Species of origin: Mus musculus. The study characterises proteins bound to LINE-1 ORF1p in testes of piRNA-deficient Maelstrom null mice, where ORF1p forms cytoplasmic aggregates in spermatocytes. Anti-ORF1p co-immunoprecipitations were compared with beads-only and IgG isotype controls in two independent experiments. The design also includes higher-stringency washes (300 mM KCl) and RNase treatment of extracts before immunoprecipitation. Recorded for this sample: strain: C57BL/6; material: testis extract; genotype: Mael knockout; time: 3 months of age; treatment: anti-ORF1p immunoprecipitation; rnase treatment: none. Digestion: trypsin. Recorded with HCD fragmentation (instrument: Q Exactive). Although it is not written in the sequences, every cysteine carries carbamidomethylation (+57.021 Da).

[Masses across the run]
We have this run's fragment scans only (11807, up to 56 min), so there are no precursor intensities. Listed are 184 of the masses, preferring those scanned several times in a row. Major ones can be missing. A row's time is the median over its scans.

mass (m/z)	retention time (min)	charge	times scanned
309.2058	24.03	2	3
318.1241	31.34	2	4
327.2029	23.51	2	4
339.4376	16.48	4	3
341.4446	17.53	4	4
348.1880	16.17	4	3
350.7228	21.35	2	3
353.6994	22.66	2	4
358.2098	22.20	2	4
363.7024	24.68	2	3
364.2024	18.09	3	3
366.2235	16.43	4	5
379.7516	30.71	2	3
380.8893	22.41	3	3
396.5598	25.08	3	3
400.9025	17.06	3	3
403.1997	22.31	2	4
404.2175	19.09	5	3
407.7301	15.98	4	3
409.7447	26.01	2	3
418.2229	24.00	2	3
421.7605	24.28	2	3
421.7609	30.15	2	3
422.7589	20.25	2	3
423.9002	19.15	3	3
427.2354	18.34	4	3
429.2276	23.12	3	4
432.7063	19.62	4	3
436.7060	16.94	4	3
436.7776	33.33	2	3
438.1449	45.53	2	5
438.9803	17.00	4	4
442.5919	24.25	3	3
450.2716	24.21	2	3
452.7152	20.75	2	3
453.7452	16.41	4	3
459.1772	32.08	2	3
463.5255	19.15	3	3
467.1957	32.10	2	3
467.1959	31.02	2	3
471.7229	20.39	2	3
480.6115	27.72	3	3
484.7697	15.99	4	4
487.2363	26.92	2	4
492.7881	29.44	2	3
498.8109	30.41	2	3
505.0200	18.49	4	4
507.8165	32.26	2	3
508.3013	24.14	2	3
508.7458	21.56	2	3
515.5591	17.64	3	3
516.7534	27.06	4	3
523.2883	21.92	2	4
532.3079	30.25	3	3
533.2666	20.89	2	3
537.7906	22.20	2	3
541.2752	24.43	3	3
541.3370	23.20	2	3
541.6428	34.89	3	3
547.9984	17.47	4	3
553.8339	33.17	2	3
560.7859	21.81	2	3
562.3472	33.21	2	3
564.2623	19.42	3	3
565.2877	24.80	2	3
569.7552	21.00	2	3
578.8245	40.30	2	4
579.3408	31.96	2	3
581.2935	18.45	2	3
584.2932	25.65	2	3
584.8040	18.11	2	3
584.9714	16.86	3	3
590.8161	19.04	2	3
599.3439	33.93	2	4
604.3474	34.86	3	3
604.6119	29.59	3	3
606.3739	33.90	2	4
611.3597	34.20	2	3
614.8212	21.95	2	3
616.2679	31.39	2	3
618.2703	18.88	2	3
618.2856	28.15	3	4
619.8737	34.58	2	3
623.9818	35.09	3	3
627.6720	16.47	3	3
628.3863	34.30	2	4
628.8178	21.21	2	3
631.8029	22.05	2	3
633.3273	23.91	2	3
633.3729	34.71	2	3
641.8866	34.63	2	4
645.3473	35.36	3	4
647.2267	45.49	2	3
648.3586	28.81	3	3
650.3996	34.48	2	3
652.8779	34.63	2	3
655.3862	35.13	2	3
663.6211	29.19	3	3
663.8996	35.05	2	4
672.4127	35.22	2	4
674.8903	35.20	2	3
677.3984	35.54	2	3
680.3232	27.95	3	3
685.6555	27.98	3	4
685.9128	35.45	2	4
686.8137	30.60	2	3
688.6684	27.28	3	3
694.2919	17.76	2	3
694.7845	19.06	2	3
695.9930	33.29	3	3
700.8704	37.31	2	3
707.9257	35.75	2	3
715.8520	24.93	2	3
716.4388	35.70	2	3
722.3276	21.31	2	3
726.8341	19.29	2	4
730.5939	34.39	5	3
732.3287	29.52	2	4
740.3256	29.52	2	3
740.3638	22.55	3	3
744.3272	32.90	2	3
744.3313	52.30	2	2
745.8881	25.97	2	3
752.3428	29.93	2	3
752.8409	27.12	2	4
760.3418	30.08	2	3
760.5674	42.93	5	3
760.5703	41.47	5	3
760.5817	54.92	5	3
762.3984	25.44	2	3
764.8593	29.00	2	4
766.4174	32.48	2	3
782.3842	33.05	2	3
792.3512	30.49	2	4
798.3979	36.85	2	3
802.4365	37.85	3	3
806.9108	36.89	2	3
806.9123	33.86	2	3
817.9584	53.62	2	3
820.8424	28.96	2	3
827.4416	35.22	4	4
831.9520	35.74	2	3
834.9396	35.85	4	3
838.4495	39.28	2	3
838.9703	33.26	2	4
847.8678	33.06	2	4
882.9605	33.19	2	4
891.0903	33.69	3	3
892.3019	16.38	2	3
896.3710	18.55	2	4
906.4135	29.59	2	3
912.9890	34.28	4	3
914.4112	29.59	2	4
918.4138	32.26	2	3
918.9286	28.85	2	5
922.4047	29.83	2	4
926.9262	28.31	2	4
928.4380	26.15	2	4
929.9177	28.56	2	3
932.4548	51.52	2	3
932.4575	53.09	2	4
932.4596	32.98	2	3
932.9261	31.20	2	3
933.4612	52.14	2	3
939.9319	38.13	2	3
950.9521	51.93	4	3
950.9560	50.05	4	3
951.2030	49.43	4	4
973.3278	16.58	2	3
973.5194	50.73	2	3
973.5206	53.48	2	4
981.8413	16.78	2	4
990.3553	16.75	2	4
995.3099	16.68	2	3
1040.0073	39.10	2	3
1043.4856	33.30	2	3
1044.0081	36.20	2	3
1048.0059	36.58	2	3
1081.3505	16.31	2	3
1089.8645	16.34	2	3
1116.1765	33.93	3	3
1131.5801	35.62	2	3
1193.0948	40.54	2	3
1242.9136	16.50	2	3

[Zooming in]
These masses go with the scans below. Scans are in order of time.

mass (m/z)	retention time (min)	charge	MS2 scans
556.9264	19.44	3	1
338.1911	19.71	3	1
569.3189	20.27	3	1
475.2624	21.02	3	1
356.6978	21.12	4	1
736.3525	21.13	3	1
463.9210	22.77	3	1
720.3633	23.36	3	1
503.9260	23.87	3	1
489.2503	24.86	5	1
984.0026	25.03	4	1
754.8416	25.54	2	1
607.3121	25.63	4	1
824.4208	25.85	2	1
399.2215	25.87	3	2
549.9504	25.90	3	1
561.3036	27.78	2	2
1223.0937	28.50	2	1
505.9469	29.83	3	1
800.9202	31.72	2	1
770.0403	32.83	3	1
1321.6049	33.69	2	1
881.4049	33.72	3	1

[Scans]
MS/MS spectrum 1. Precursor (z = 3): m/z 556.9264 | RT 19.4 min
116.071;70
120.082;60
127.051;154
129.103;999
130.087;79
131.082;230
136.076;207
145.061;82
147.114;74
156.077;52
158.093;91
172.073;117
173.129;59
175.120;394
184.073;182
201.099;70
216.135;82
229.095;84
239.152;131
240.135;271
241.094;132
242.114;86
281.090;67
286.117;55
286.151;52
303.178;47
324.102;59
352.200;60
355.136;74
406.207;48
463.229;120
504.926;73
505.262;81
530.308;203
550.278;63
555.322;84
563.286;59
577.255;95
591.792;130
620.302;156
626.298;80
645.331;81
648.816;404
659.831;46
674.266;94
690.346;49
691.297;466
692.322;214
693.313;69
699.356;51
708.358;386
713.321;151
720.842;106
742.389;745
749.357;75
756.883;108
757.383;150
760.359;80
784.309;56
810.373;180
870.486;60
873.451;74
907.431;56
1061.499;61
Matches: {"GGGGGSGGGGGNYR[+28.0313]GGFNR": "moderate"}
Peaks accounted for:
120.082	imm(F)
136.076	imm(Y)
158.093	y1-NH3
172.073	b3
175.120	y1
201.099	a4
229.095	b4
286.117	b5
355.136	b6-H2O
550.278	y5
563.286	y10²⁺
591.792	y11²⁺
620.302	y12²⁺
648.816	y13²⁺
692.322	y14²⁺
720.842	y15²⁺
749.357	y16²⁺

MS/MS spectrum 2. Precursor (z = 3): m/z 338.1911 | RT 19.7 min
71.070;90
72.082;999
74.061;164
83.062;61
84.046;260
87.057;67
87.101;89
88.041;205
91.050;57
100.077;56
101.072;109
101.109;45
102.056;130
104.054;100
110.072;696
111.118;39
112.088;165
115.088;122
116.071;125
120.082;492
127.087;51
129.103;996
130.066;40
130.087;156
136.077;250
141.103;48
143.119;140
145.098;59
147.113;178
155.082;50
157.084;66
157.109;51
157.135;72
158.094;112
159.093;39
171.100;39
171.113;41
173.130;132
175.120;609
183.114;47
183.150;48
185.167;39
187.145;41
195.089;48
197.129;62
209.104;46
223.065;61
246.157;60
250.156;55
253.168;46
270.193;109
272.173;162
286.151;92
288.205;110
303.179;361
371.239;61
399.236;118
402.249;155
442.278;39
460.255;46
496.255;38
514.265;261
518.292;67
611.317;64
Matches: {"RLEDPVQR": "very strong"}
Peaks accounted for:
72.082	imm(V)
84.046	imm(E-H2O)
88.041	imm(D)
101.072	imm(Q)
102.056	imm(E)
112.088	imm(R-NH3)
127.087	b2-NH3²⁺
157.109	y1-H2O
158.094	y1-NH3
175.120	y1
250.156	y4²⁺
253.168	b2-NH3
270.193	b2
286.151	y2-NH3
303.179	y2
371.239	a3
399.236	b3
402.249	y3
496.255	b4-H2O
514.265	b4
611.317	b5

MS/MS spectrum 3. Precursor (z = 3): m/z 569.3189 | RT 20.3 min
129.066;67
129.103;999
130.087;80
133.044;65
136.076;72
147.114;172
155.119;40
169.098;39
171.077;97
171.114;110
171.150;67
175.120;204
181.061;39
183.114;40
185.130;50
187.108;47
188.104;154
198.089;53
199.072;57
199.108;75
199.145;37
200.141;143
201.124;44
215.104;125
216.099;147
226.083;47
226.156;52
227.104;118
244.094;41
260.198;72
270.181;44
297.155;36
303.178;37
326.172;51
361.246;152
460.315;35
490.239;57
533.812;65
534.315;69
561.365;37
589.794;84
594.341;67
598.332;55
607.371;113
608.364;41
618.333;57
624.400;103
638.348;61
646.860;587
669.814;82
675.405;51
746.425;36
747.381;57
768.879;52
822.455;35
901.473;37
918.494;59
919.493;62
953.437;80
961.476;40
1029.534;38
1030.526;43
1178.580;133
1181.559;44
Matches: {"VDAKPEVQSQPPRVR": "strong"}
Peaks accounted for:
175.120	y1
187.108	a2
199.108	b4-NH3²⁺
215.104	b2
326.172	internal PEV
533.812	y9²⁺
534.315	y9²⁺ M+1
598.332	y10²⁺
607.371	y5-NH3
624.400	y5
638.348	y11-NH3²⁺
646.860	y11²⁺
746.425	y13²⁺
822.455	y7-NH3
Probable second peptide in the scan: AVVVCPKDEDYKQR (3+, m/z 569.62): b2 171.114, b3 270.181, y2 303.178, y4 594.341, y7 953.437, y9 1178.580

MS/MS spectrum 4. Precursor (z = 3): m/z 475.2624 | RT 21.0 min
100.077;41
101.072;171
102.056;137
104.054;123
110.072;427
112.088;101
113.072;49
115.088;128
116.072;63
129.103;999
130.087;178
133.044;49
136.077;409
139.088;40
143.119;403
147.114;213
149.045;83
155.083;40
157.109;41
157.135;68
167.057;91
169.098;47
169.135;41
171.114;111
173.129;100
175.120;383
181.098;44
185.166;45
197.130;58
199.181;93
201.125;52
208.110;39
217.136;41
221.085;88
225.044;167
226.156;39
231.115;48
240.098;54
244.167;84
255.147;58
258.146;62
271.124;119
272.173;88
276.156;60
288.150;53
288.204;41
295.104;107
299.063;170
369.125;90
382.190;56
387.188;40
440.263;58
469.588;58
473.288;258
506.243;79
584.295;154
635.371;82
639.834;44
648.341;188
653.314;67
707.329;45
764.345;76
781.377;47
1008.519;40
Matches: {"KMRPFEGFQRK": "strong"}
Peaks accounted for:
101.072	imm(Q)
102.056	imm(E)
104.054	imm(M)
112.088	imm(R-NH3)
129.103	y1-H2O
130.087	y1-NH3
147.114	y1
469.588	parent-NH3³⁺
635.371	y5
639.834	y10-NH3²⁺
648.341	y10²⁺
1008.519	y8

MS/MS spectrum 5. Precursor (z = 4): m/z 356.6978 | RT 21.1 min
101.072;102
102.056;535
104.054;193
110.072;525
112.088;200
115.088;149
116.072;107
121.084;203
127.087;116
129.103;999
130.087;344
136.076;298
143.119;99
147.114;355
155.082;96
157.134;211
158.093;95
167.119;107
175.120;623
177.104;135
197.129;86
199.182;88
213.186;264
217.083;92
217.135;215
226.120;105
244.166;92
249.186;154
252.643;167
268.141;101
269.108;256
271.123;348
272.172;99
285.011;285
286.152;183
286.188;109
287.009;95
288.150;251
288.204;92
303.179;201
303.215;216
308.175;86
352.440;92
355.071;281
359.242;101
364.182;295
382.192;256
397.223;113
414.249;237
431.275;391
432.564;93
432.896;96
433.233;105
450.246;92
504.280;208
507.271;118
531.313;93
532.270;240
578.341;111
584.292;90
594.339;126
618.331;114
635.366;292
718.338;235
Matches: {"KMRPFEGFQRK": "very strong"}
Peaks accounted for:
101.072	imm(Q)
102.056	imm(E)
104.054	imm(M)
112.088	imm(R-NH3)
129.103	y1-H2O
130.087	y1-NH3
147.114	y1
286.188	y2-NH3
303.215	y2
352.440	parent-NH3⁴⁺
414.249	y3-NH3
431.275	y3
432.564	y10³⁺
432.896	y10³⁺ M+1
433.233	y10³⁺ M+2
578.341	y4
635.366	y5

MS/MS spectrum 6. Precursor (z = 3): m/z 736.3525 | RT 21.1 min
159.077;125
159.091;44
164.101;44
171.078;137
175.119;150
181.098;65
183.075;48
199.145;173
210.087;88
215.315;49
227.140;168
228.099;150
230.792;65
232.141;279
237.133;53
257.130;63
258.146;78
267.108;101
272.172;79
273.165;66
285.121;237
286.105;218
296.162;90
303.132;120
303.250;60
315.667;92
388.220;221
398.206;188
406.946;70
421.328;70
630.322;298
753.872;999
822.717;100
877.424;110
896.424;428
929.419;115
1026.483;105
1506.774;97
Matches: {"GTSGLP[+15.9949]GDP[+15.9949]GPRGPP[+15.9949]GEP[+15.9949]GVEGR": "very weak"}
Peaks accounted for:
159.077	b2
171.078	internal P[+15.9949]G
175.119	y1
181.098	y3²⁺
199.145	internal LP[+15.9949]-CO
227.140	internal LP[+15.9949]
228.099	b3-H2O
232.141	y2
258.146	internal SGL
285.121	b4-H2O
286.105	internal P[+15.9949]GD
303.132	b4
315.667	y6²⁺
398.206	b5-H2O
630.322	y6
753.872	y15²⁺
896.424	y18²⁺
929.419	y9
1026.483	y10

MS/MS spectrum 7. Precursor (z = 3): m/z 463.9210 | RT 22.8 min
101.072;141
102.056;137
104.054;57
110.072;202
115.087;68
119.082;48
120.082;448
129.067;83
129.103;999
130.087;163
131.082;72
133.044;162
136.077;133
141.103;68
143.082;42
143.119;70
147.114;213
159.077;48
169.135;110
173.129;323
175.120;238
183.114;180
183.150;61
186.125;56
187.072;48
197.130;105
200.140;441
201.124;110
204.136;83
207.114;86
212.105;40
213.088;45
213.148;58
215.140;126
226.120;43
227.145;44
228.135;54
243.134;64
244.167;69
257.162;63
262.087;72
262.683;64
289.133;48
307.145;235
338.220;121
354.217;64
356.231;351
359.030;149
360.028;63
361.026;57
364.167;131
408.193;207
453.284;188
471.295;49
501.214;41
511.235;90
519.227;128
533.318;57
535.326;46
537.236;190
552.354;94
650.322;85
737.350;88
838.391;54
Matches: {"GAKVPVTSLETCK": "very strong"}
Peaks accounted for:
101.072	a2
102.056	imm(E)
129.067	b2
129.103	y1-H2O
130.087	y1-NH3
133.044	imm(C(cam))
147.114	y1
227.145	b5²⁺
257.162	b3
289.133	y2-H2O
307.145	y2
338.220	b4-H2O
356.231	b4
408.193	y3
453.284	b5
519.227	y4-H2O
535.326	b6-NH3
537.236	y4
552.354	b6
650.322	y5
737.350	y6

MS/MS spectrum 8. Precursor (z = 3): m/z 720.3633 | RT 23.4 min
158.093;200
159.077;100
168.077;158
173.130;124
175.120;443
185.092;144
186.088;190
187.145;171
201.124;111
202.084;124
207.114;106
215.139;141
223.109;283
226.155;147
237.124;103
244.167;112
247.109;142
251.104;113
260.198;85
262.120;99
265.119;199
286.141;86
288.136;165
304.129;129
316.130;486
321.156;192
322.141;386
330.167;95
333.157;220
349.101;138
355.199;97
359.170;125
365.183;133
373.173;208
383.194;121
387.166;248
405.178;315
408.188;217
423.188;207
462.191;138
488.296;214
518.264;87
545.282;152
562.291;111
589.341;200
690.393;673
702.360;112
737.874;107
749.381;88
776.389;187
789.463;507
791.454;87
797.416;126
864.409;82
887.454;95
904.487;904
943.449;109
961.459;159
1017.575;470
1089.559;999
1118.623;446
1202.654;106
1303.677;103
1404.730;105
Matches: {"QGFAYSTTTIPKDRETSEK": "strong"}
Peaks accounted for:
158.093	a2
168.077	b2-H2O
186.088	b2
288.136	y5-H2O²⁺
304.129	internal AYS-H2O
316.130	b3-NH3
322.141	internal AYS
333.157	b3
387.166	b4-NH3
423.188	internal AYST
545.282	y9²⁺
749.381	y6
864.409	y7
1089.559	y9
1404.730	y12

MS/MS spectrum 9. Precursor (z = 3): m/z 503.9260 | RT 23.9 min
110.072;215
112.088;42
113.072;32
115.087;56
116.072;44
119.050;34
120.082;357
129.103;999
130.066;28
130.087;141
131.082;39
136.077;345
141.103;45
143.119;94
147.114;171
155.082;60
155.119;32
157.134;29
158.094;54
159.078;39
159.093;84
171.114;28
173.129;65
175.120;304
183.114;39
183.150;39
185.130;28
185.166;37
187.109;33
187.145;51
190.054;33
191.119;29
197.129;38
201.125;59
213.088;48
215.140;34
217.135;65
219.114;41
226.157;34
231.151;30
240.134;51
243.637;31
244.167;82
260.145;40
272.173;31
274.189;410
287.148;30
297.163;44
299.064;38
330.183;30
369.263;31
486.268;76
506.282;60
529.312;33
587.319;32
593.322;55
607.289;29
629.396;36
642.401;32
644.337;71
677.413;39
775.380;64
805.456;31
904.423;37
Matches: {"KFAMKEMGTPDVR": "very strong"}
Peaks accounted for:
112.088	imm(R-NH3)
120.082	imm(F)
158.094	y1-NH3
175.120	y1
243.637	y4²⁺
274.189	y2
330.183	b3-NH3
486.268	y4
587.319	y5
644.337	y6
775.380	y7
904.423	y8

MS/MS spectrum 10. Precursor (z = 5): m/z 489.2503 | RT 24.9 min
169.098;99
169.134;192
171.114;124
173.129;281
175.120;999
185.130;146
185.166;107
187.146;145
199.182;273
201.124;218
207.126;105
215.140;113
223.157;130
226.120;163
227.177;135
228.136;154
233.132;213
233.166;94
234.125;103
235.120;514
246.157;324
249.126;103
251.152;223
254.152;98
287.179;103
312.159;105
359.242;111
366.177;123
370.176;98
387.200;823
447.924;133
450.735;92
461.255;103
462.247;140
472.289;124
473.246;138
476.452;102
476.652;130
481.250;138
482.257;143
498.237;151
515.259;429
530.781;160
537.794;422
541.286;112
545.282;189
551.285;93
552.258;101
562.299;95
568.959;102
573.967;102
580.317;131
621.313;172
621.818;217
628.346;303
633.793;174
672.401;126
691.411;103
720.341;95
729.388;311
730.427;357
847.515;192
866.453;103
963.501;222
Matches: {"M[+15.9949]IDLHPHLNTHGPPHTLQPDR": "moderate"}
Peaks accounted for:
175.120	y1
233.132	a2
249.126	y4-H2O²⁺
312.159	b3-CH4SO
366.177	internal DLH
370.176	y3-NH3
387.200	y3
462.247	internal PHLN
473.246	y8-H2O²⁺
476.452	parent-CH4SO⁵⁺
476.652	parent-CH4SO⁵⁺ M+1
482.257	y8²⁺
498.237	y4-NH3
515.259	y4
530.781	y9²⁺
562.299	b5-CH4SO
573.967	y15³⁺
628.346	y5
729.388	y6
866.453	y7
963.501	y8

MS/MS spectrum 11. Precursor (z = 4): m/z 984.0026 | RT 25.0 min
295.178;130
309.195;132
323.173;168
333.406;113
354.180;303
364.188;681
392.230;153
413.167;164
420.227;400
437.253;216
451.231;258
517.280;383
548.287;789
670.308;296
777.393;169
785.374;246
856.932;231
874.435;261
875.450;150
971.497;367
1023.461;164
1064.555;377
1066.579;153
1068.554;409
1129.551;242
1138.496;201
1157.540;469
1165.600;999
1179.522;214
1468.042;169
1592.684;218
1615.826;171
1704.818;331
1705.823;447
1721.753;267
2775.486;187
Matches: {"GNYNRAPQQQPPPQQPPPPQPPPQQPPPPPSYSPAR": "strong"}
Peaks accounted for:
323.173	internal QPP
354.180	internal PQQ
420.227	internal QPPP
451.231	internal QQPP
517.280	internal PPPPQ
548.287	internal PPPQQ
777.393	y7
856.932	y16²⁺
874.435	y8
971.497	y9
1068.554	y10
1129.551	a10
1157.540	b10
1165.600	y11
1615.826	y15
1704.818	b15
1705.823	b15 M+1

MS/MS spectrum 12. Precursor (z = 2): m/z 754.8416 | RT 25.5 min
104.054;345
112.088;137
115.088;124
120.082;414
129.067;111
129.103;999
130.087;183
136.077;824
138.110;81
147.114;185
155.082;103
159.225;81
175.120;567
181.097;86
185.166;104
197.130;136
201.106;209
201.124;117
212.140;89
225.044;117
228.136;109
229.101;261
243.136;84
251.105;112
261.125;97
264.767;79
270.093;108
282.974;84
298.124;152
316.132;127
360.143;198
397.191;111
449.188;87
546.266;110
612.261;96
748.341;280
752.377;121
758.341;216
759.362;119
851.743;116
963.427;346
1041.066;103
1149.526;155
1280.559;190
Matches: {"MPMSVNTPMGSNSR": "strong"}
Peaks accounted for:
104.054	imm(M)
112.088	imm(R-NH3)
175.120	y1
201.106	a2
229.101	b2
298.124	internal PMS-H2O
316.132	internal PMS
360.143	b3
748.341	y7
963.427	y9
1149.526	y11
1280.559	y12

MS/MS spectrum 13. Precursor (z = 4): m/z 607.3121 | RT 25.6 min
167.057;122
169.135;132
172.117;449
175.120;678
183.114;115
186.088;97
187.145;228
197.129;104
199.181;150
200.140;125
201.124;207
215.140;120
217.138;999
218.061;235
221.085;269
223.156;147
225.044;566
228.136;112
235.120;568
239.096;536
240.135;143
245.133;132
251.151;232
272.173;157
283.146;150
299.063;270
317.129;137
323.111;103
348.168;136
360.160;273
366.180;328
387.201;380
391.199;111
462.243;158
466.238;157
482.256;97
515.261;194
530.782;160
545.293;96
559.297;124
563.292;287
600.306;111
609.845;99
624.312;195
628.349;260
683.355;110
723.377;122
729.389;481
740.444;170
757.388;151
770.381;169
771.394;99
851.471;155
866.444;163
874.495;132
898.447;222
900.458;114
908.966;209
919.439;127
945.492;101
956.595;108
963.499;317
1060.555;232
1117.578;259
Matches: {"MIDLHPHLNTHGPPHTLQPDR": "very strong"}
Peaks accounted for:
175.120	y1
217.138	a2
245.133	b2
360.160	b3
366.180	internal DLH
387.201	y3
482.256	y8²⁺
515.261	y4
530.782	y9²⁺
559.297	y10²⁺
563.292	internal PHLNT
600.306	b16³⁺
628.349	y5
729.389	y6
866.444	y7
900.458	y16-NH3²⁺
908.966	y16²⁺
945.492	y8-H2O
963.499	y8
1060.555	y9
1117.578	y10

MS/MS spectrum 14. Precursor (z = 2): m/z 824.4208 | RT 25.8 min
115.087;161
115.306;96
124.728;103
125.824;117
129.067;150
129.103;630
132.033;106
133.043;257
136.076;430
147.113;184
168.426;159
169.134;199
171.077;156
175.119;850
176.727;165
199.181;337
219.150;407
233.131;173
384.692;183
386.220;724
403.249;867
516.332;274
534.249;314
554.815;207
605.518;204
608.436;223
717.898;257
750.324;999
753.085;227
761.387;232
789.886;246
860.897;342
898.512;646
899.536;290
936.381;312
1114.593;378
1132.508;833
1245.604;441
Matches: {"FVRLPVADSEACQR": "strong"}
Peaks accounted for:
133.043	imm(C(cam))
175.119	y1
219.150	a2
386.220	b3-NH3
403.249	b3
516.332	b4
534.249	y4
750.324	y6
898.512	b8
936.381	y8
1114.593	b10
1132.508	y10
1245.604	y11

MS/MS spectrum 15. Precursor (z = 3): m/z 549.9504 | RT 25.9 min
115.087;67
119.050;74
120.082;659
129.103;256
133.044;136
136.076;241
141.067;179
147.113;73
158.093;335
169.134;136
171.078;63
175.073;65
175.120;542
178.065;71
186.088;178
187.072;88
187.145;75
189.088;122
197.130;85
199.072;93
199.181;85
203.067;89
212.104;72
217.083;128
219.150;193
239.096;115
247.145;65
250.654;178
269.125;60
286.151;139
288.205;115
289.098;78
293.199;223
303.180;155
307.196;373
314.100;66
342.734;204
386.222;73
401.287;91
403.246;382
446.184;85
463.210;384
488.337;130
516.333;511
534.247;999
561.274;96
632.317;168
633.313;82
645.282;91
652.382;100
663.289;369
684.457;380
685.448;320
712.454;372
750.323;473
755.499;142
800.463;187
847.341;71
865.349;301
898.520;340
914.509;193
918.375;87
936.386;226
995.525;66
Same neutral mass as scan 14, at another charge and at about the same time. Shared peaks include scan 14's b3, b4, b8, y1, y4, y6 and y8.
Matches: {"FVRLPVADSEACQR": "very strong"}
Peaks accounted for:
120.082	imm(F)
133.044	imm(C(cam))
158.093	y1-NH3
169.134	internal PV-CO
175.073	internal DS-CO
175.120	y1
187.072	internal AD
189.088	internal SE-CO
197.130	internal PV
199.072	internal SE-H2O
203.067	internal DS
217.083	internal SE
219.150	a2
247.145	b2
286.151	y2-NH3
289.098	internal CQ
303.180	y2
307.196	b5²⁺
386.222	b3-NH3
403.246	b3
446.184	y3-NH3
463.210	y3
488.337	a4
516.333	b4
534.247	y4
645.282	y5-H2O
663.289	y5
684.457	a6
712.454	b6
750.323	y6
847.341	y7-H2O
865.349	y7
898.520	b8
918.375	y8-H2O
936.386	y8

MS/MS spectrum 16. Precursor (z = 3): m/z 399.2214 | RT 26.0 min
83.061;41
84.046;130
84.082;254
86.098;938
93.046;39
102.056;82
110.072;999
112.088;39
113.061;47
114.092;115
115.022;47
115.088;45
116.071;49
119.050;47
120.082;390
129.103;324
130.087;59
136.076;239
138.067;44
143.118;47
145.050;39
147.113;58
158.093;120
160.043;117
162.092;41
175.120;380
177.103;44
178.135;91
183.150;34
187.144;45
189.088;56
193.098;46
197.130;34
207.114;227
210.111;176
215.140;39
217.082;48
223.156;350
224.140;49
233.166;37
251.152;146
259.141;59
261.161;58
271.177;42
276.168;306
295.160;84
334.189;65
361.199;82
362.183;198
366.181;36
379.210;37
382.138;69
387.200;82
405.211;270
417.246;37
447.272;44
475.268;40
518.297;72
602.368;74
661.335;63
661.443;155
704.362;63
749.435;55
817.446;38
Matches: {"QLHIDALETR": "very strong"}
Peaks accounted for:
84.046	imm(E-H2O)
86.098	imm(L/I)
102.056	imm(E)
110.072	imm(H)
112.088	imm(R-NH3)
158.093	y1-NH3
175.120	y1
223.156	internal LH-CO
224.140	b2-H2O
251.152	internal LH
259.141	y2-NH3
276.168	y2
295.160	b5-H2O²⁺
361.199	b3-H2O
362.183	b3-NH3
366.181	internal HID
379.210	b3
387.200	y3-H2O
405.211	y3
475.268	b4-NH3
518.297	y4
661.335	b6-NH3
704.362	y6
817.446	y7

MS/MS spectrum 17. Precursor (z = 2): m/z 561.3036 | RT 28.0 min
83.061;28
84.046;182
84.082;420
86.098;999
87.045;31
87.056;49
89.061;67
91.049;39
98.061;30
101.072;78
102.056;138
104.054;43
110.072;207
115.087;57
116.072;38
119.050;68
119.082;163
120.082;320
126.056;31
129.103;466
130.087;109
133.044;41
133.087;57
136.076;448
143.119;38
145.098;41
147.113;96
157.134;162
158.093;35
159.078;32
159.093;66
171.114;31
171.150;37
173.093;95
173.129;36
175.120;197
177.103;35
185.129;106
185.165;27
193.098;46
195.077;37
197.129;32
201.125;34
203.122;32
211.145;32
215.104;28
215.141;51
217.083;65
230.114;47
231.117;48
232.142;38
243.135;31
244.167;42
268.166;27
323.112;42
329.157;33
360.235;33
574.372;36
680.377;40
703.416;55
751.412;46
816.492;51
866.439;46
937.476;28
Matches: {"LAADAGTFLSR": "very strong"}
Peaks accounted for:
86.098	imm(L/I)
120.082	imm(F)
157.134	a2
158.093	y1-NH3
175.120	y1
185.129	b2
230.114	internal AGT
680.377	y6
751.412	y7
866.439	y8
937.476	y9

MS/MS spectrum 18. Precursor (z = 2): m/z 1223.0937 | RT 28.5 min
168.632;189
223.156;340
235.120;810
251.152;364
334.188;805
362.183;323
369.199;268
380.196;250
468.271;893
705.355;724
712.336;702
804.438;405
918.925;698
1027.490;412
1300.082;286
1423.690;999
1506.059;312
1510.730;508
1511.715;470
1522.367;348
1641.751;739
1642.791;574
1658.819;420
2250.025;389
Matches: {"VPHLEEVMSPVTTPTDEDVGHR": "strong"}
Peaks accounted for:
223.156	internal HL-CO
235.120	internal PH
251.152	internal HL
334.188	b3
362.183	internal HLE-H2O
369.199	y3
380.196	internal HLE
468.271	y4
705.355	b6
712.336	y6
804.438	b7
1423.690	y13
1510.730	y14
1641.751	y15

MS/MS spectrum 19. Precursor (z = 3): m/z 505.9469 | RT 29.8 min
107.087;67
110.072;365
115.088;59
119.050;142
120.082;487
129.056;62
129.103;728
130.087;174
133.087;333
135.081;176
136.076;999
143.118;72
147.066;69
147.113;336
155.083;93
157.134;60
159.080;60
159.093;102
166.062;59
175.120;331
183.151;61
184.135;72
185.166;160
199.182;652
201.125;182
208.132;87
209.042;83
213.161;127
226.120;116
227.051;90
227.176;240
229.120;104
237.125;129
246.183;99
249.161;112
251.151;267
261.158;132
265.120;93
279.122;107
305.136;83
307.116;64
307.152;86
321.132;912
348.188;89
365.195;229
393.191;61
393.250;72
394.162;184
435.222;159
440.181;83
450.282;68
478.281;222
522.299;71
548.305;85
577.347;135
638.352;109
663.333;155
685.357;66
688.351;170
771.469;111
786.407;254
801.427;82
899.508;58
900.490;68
Matches: {"LHNLVYLDLSSNK": "very strong"}
Peaks accounted for:
110.072	imm(H)
129.103	y1-H2O
130.087	y1-NH3
136.076	imm(Y)
147.113	y1
251.151	b2
261.158	y2
348.188	y3
365.195	b3
435.222	y4
450.282	a4
478.281	b4
548.305	y5
577.347	b5
663.333	y6
685.357	b12²⁺

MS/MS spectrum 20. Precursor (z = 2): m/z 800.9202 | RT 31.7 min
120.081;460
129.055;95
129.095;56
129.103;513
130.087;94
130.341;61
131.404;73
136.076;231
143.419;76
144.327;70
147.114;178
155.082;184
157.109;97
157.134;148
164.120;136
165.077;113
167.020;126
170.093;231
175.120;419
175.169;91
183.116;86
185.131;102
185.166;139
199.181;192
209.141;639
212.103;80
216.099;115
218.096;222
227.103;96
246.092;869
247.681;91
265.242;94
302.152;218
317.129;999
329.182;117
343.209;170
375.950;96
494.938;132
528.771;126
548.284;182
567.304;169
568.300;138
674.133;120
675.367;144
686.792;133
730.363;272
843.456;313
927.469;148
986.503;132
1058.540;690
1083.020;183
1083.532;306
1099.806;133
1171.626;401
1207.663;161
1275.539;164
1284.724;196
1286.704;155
Matches: {"NMALLSQLYHSPAR": "very strong"}
Peaks accounted for:
136.076	imm(Y)
157.109	y1-H2O
157.134	internal AL-CO
175.120	y1
185.131	internal AL
216.099	internal SQ
218.096	a2
246.092	b2
317.129	b3
329.182	internal LSQ
343.209	y3
567.304	y5
730.363	y6
843.456	y7
1058.540	y9
1171.626	y10
1284.724	y11

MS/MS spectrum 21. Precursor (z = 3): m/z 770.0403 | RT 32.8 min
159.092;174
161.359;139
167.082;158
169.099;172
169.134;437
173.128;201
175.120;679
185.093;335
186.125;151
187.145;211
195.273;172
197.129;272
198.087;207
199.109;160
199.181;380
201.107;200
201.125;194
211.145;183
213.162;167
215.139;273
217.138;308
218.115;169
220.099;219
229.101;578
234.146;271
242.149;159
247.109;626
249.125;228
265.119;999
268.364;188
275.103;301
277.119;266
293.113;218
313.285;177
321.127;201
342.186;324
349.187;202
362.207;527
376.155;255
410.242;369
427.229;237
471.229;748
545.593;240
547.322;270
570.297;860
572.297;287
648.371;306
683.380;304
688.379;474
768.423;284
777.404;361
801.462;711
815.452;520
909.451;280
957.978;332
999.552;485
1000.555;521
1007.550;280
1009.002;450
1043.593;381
Matches: {"EYTTICRLESFMETGKGASK": "strong"}
Peaks accounted for:
234.146	y2
265.119	a2
275.103	b2-H2O
293.113	b2
362.207	y4
376.155	b3-H2O
547.322	y6
648.371	y7
777.404	y8
957.978	y17²⁺

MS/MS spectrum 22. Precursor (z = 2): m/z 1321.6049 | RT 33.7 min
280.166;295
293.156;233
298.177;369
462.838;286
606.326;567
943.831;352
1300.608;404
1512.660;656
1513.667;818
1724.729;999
Matches: {"ASFPSILSDPDPDSSNSGFDSSVASR": "weak"}
Peaks accounted for:
280.166	internal PSI-H2O
298.177	internal PSI
606.326	y6
1512.660	y15
1513.667	y15 M+1
1724.729	y17

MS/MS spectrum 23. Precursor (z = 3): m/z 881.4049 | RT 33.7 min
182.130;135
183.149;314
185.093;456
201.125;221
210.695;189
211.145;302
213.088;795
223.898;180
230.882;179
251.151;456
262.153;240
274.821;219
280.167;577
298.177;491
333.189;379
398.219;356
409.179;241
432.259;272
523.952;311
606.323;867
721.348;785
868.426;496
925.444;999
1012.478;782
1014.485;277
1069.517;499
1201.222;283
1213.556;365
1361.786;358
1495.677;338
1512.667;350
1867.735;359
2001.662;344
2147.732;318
Matches: {"ASFPSILSDPDPDSSNSGFDSSVASR": "strong"}
Peaks accounted for:
185.093	internal PS
201.125	internal SI
213.088	internal DP
262.153	y2
280.167	internal PSI-H2O
298.177	internal PSI
333.189	y3
432.259	y4
606.323	y6
721.348	y7
868.426	y8
925.444	y9
1012.478	y10
1213.556	y12
1512.667	y15

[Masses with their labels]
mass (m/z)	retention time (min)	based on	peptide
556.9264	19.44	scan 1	GGGGGSGGGGGNYR[+28.0313]GGFNR (uncertain)
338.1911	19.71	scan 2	RLEDPVQR
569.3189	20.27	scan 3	VDAKPEVQSQPPRVR
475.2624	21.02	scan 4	KMRPFEGFQRK
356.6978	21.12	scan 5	KMRPFEGFQRK
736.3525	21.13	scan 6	GTSGLP[+15.9949]GDP[+15.9949]GPRGPP[+15.9949]GEP[+15.9949]GVEGR (only a guess)
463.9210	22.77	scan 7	GAKVPVTSLETCK
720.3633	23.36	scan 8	QGFAYSTTTIPKDRETSEK
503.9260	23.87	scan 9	KFAMKEMGTPDVR
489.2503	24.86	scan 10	M[+15.9949]IDLHPHLNTHGPPHTLQPDR (uncertain)
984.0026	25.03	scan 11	GNYNRAPQQQPPPQQPPPPQPPPQQPPPPPSYSPAR
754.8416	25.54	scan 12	MPMSVNTPMGSNSR
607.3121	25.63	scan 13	MIDLHPHLNTHGPPHTLQPDR
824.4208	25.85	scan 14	FVRLPVADSEACQR
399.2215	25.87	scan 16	QLHIDALETR
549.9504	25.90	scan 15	FVRLPVADSEACQR
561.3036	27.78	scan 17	LAADAGTFLSR
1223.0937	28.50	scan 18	VPHLEEVMSPVTTPTDEDVGHR
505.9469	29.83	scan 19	LHNLVYLDLSSNK
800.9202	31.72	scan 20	NMALLSQLYHSPAR
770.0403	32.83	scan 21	EYTTICRLESFMETGKGASK
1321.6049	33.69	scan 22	ASFPSILSDPDPDSSNSGFDSSVASR (uncertain)
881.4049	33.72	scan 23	ASFPSILSDPDPDSSNSGFDSSVASR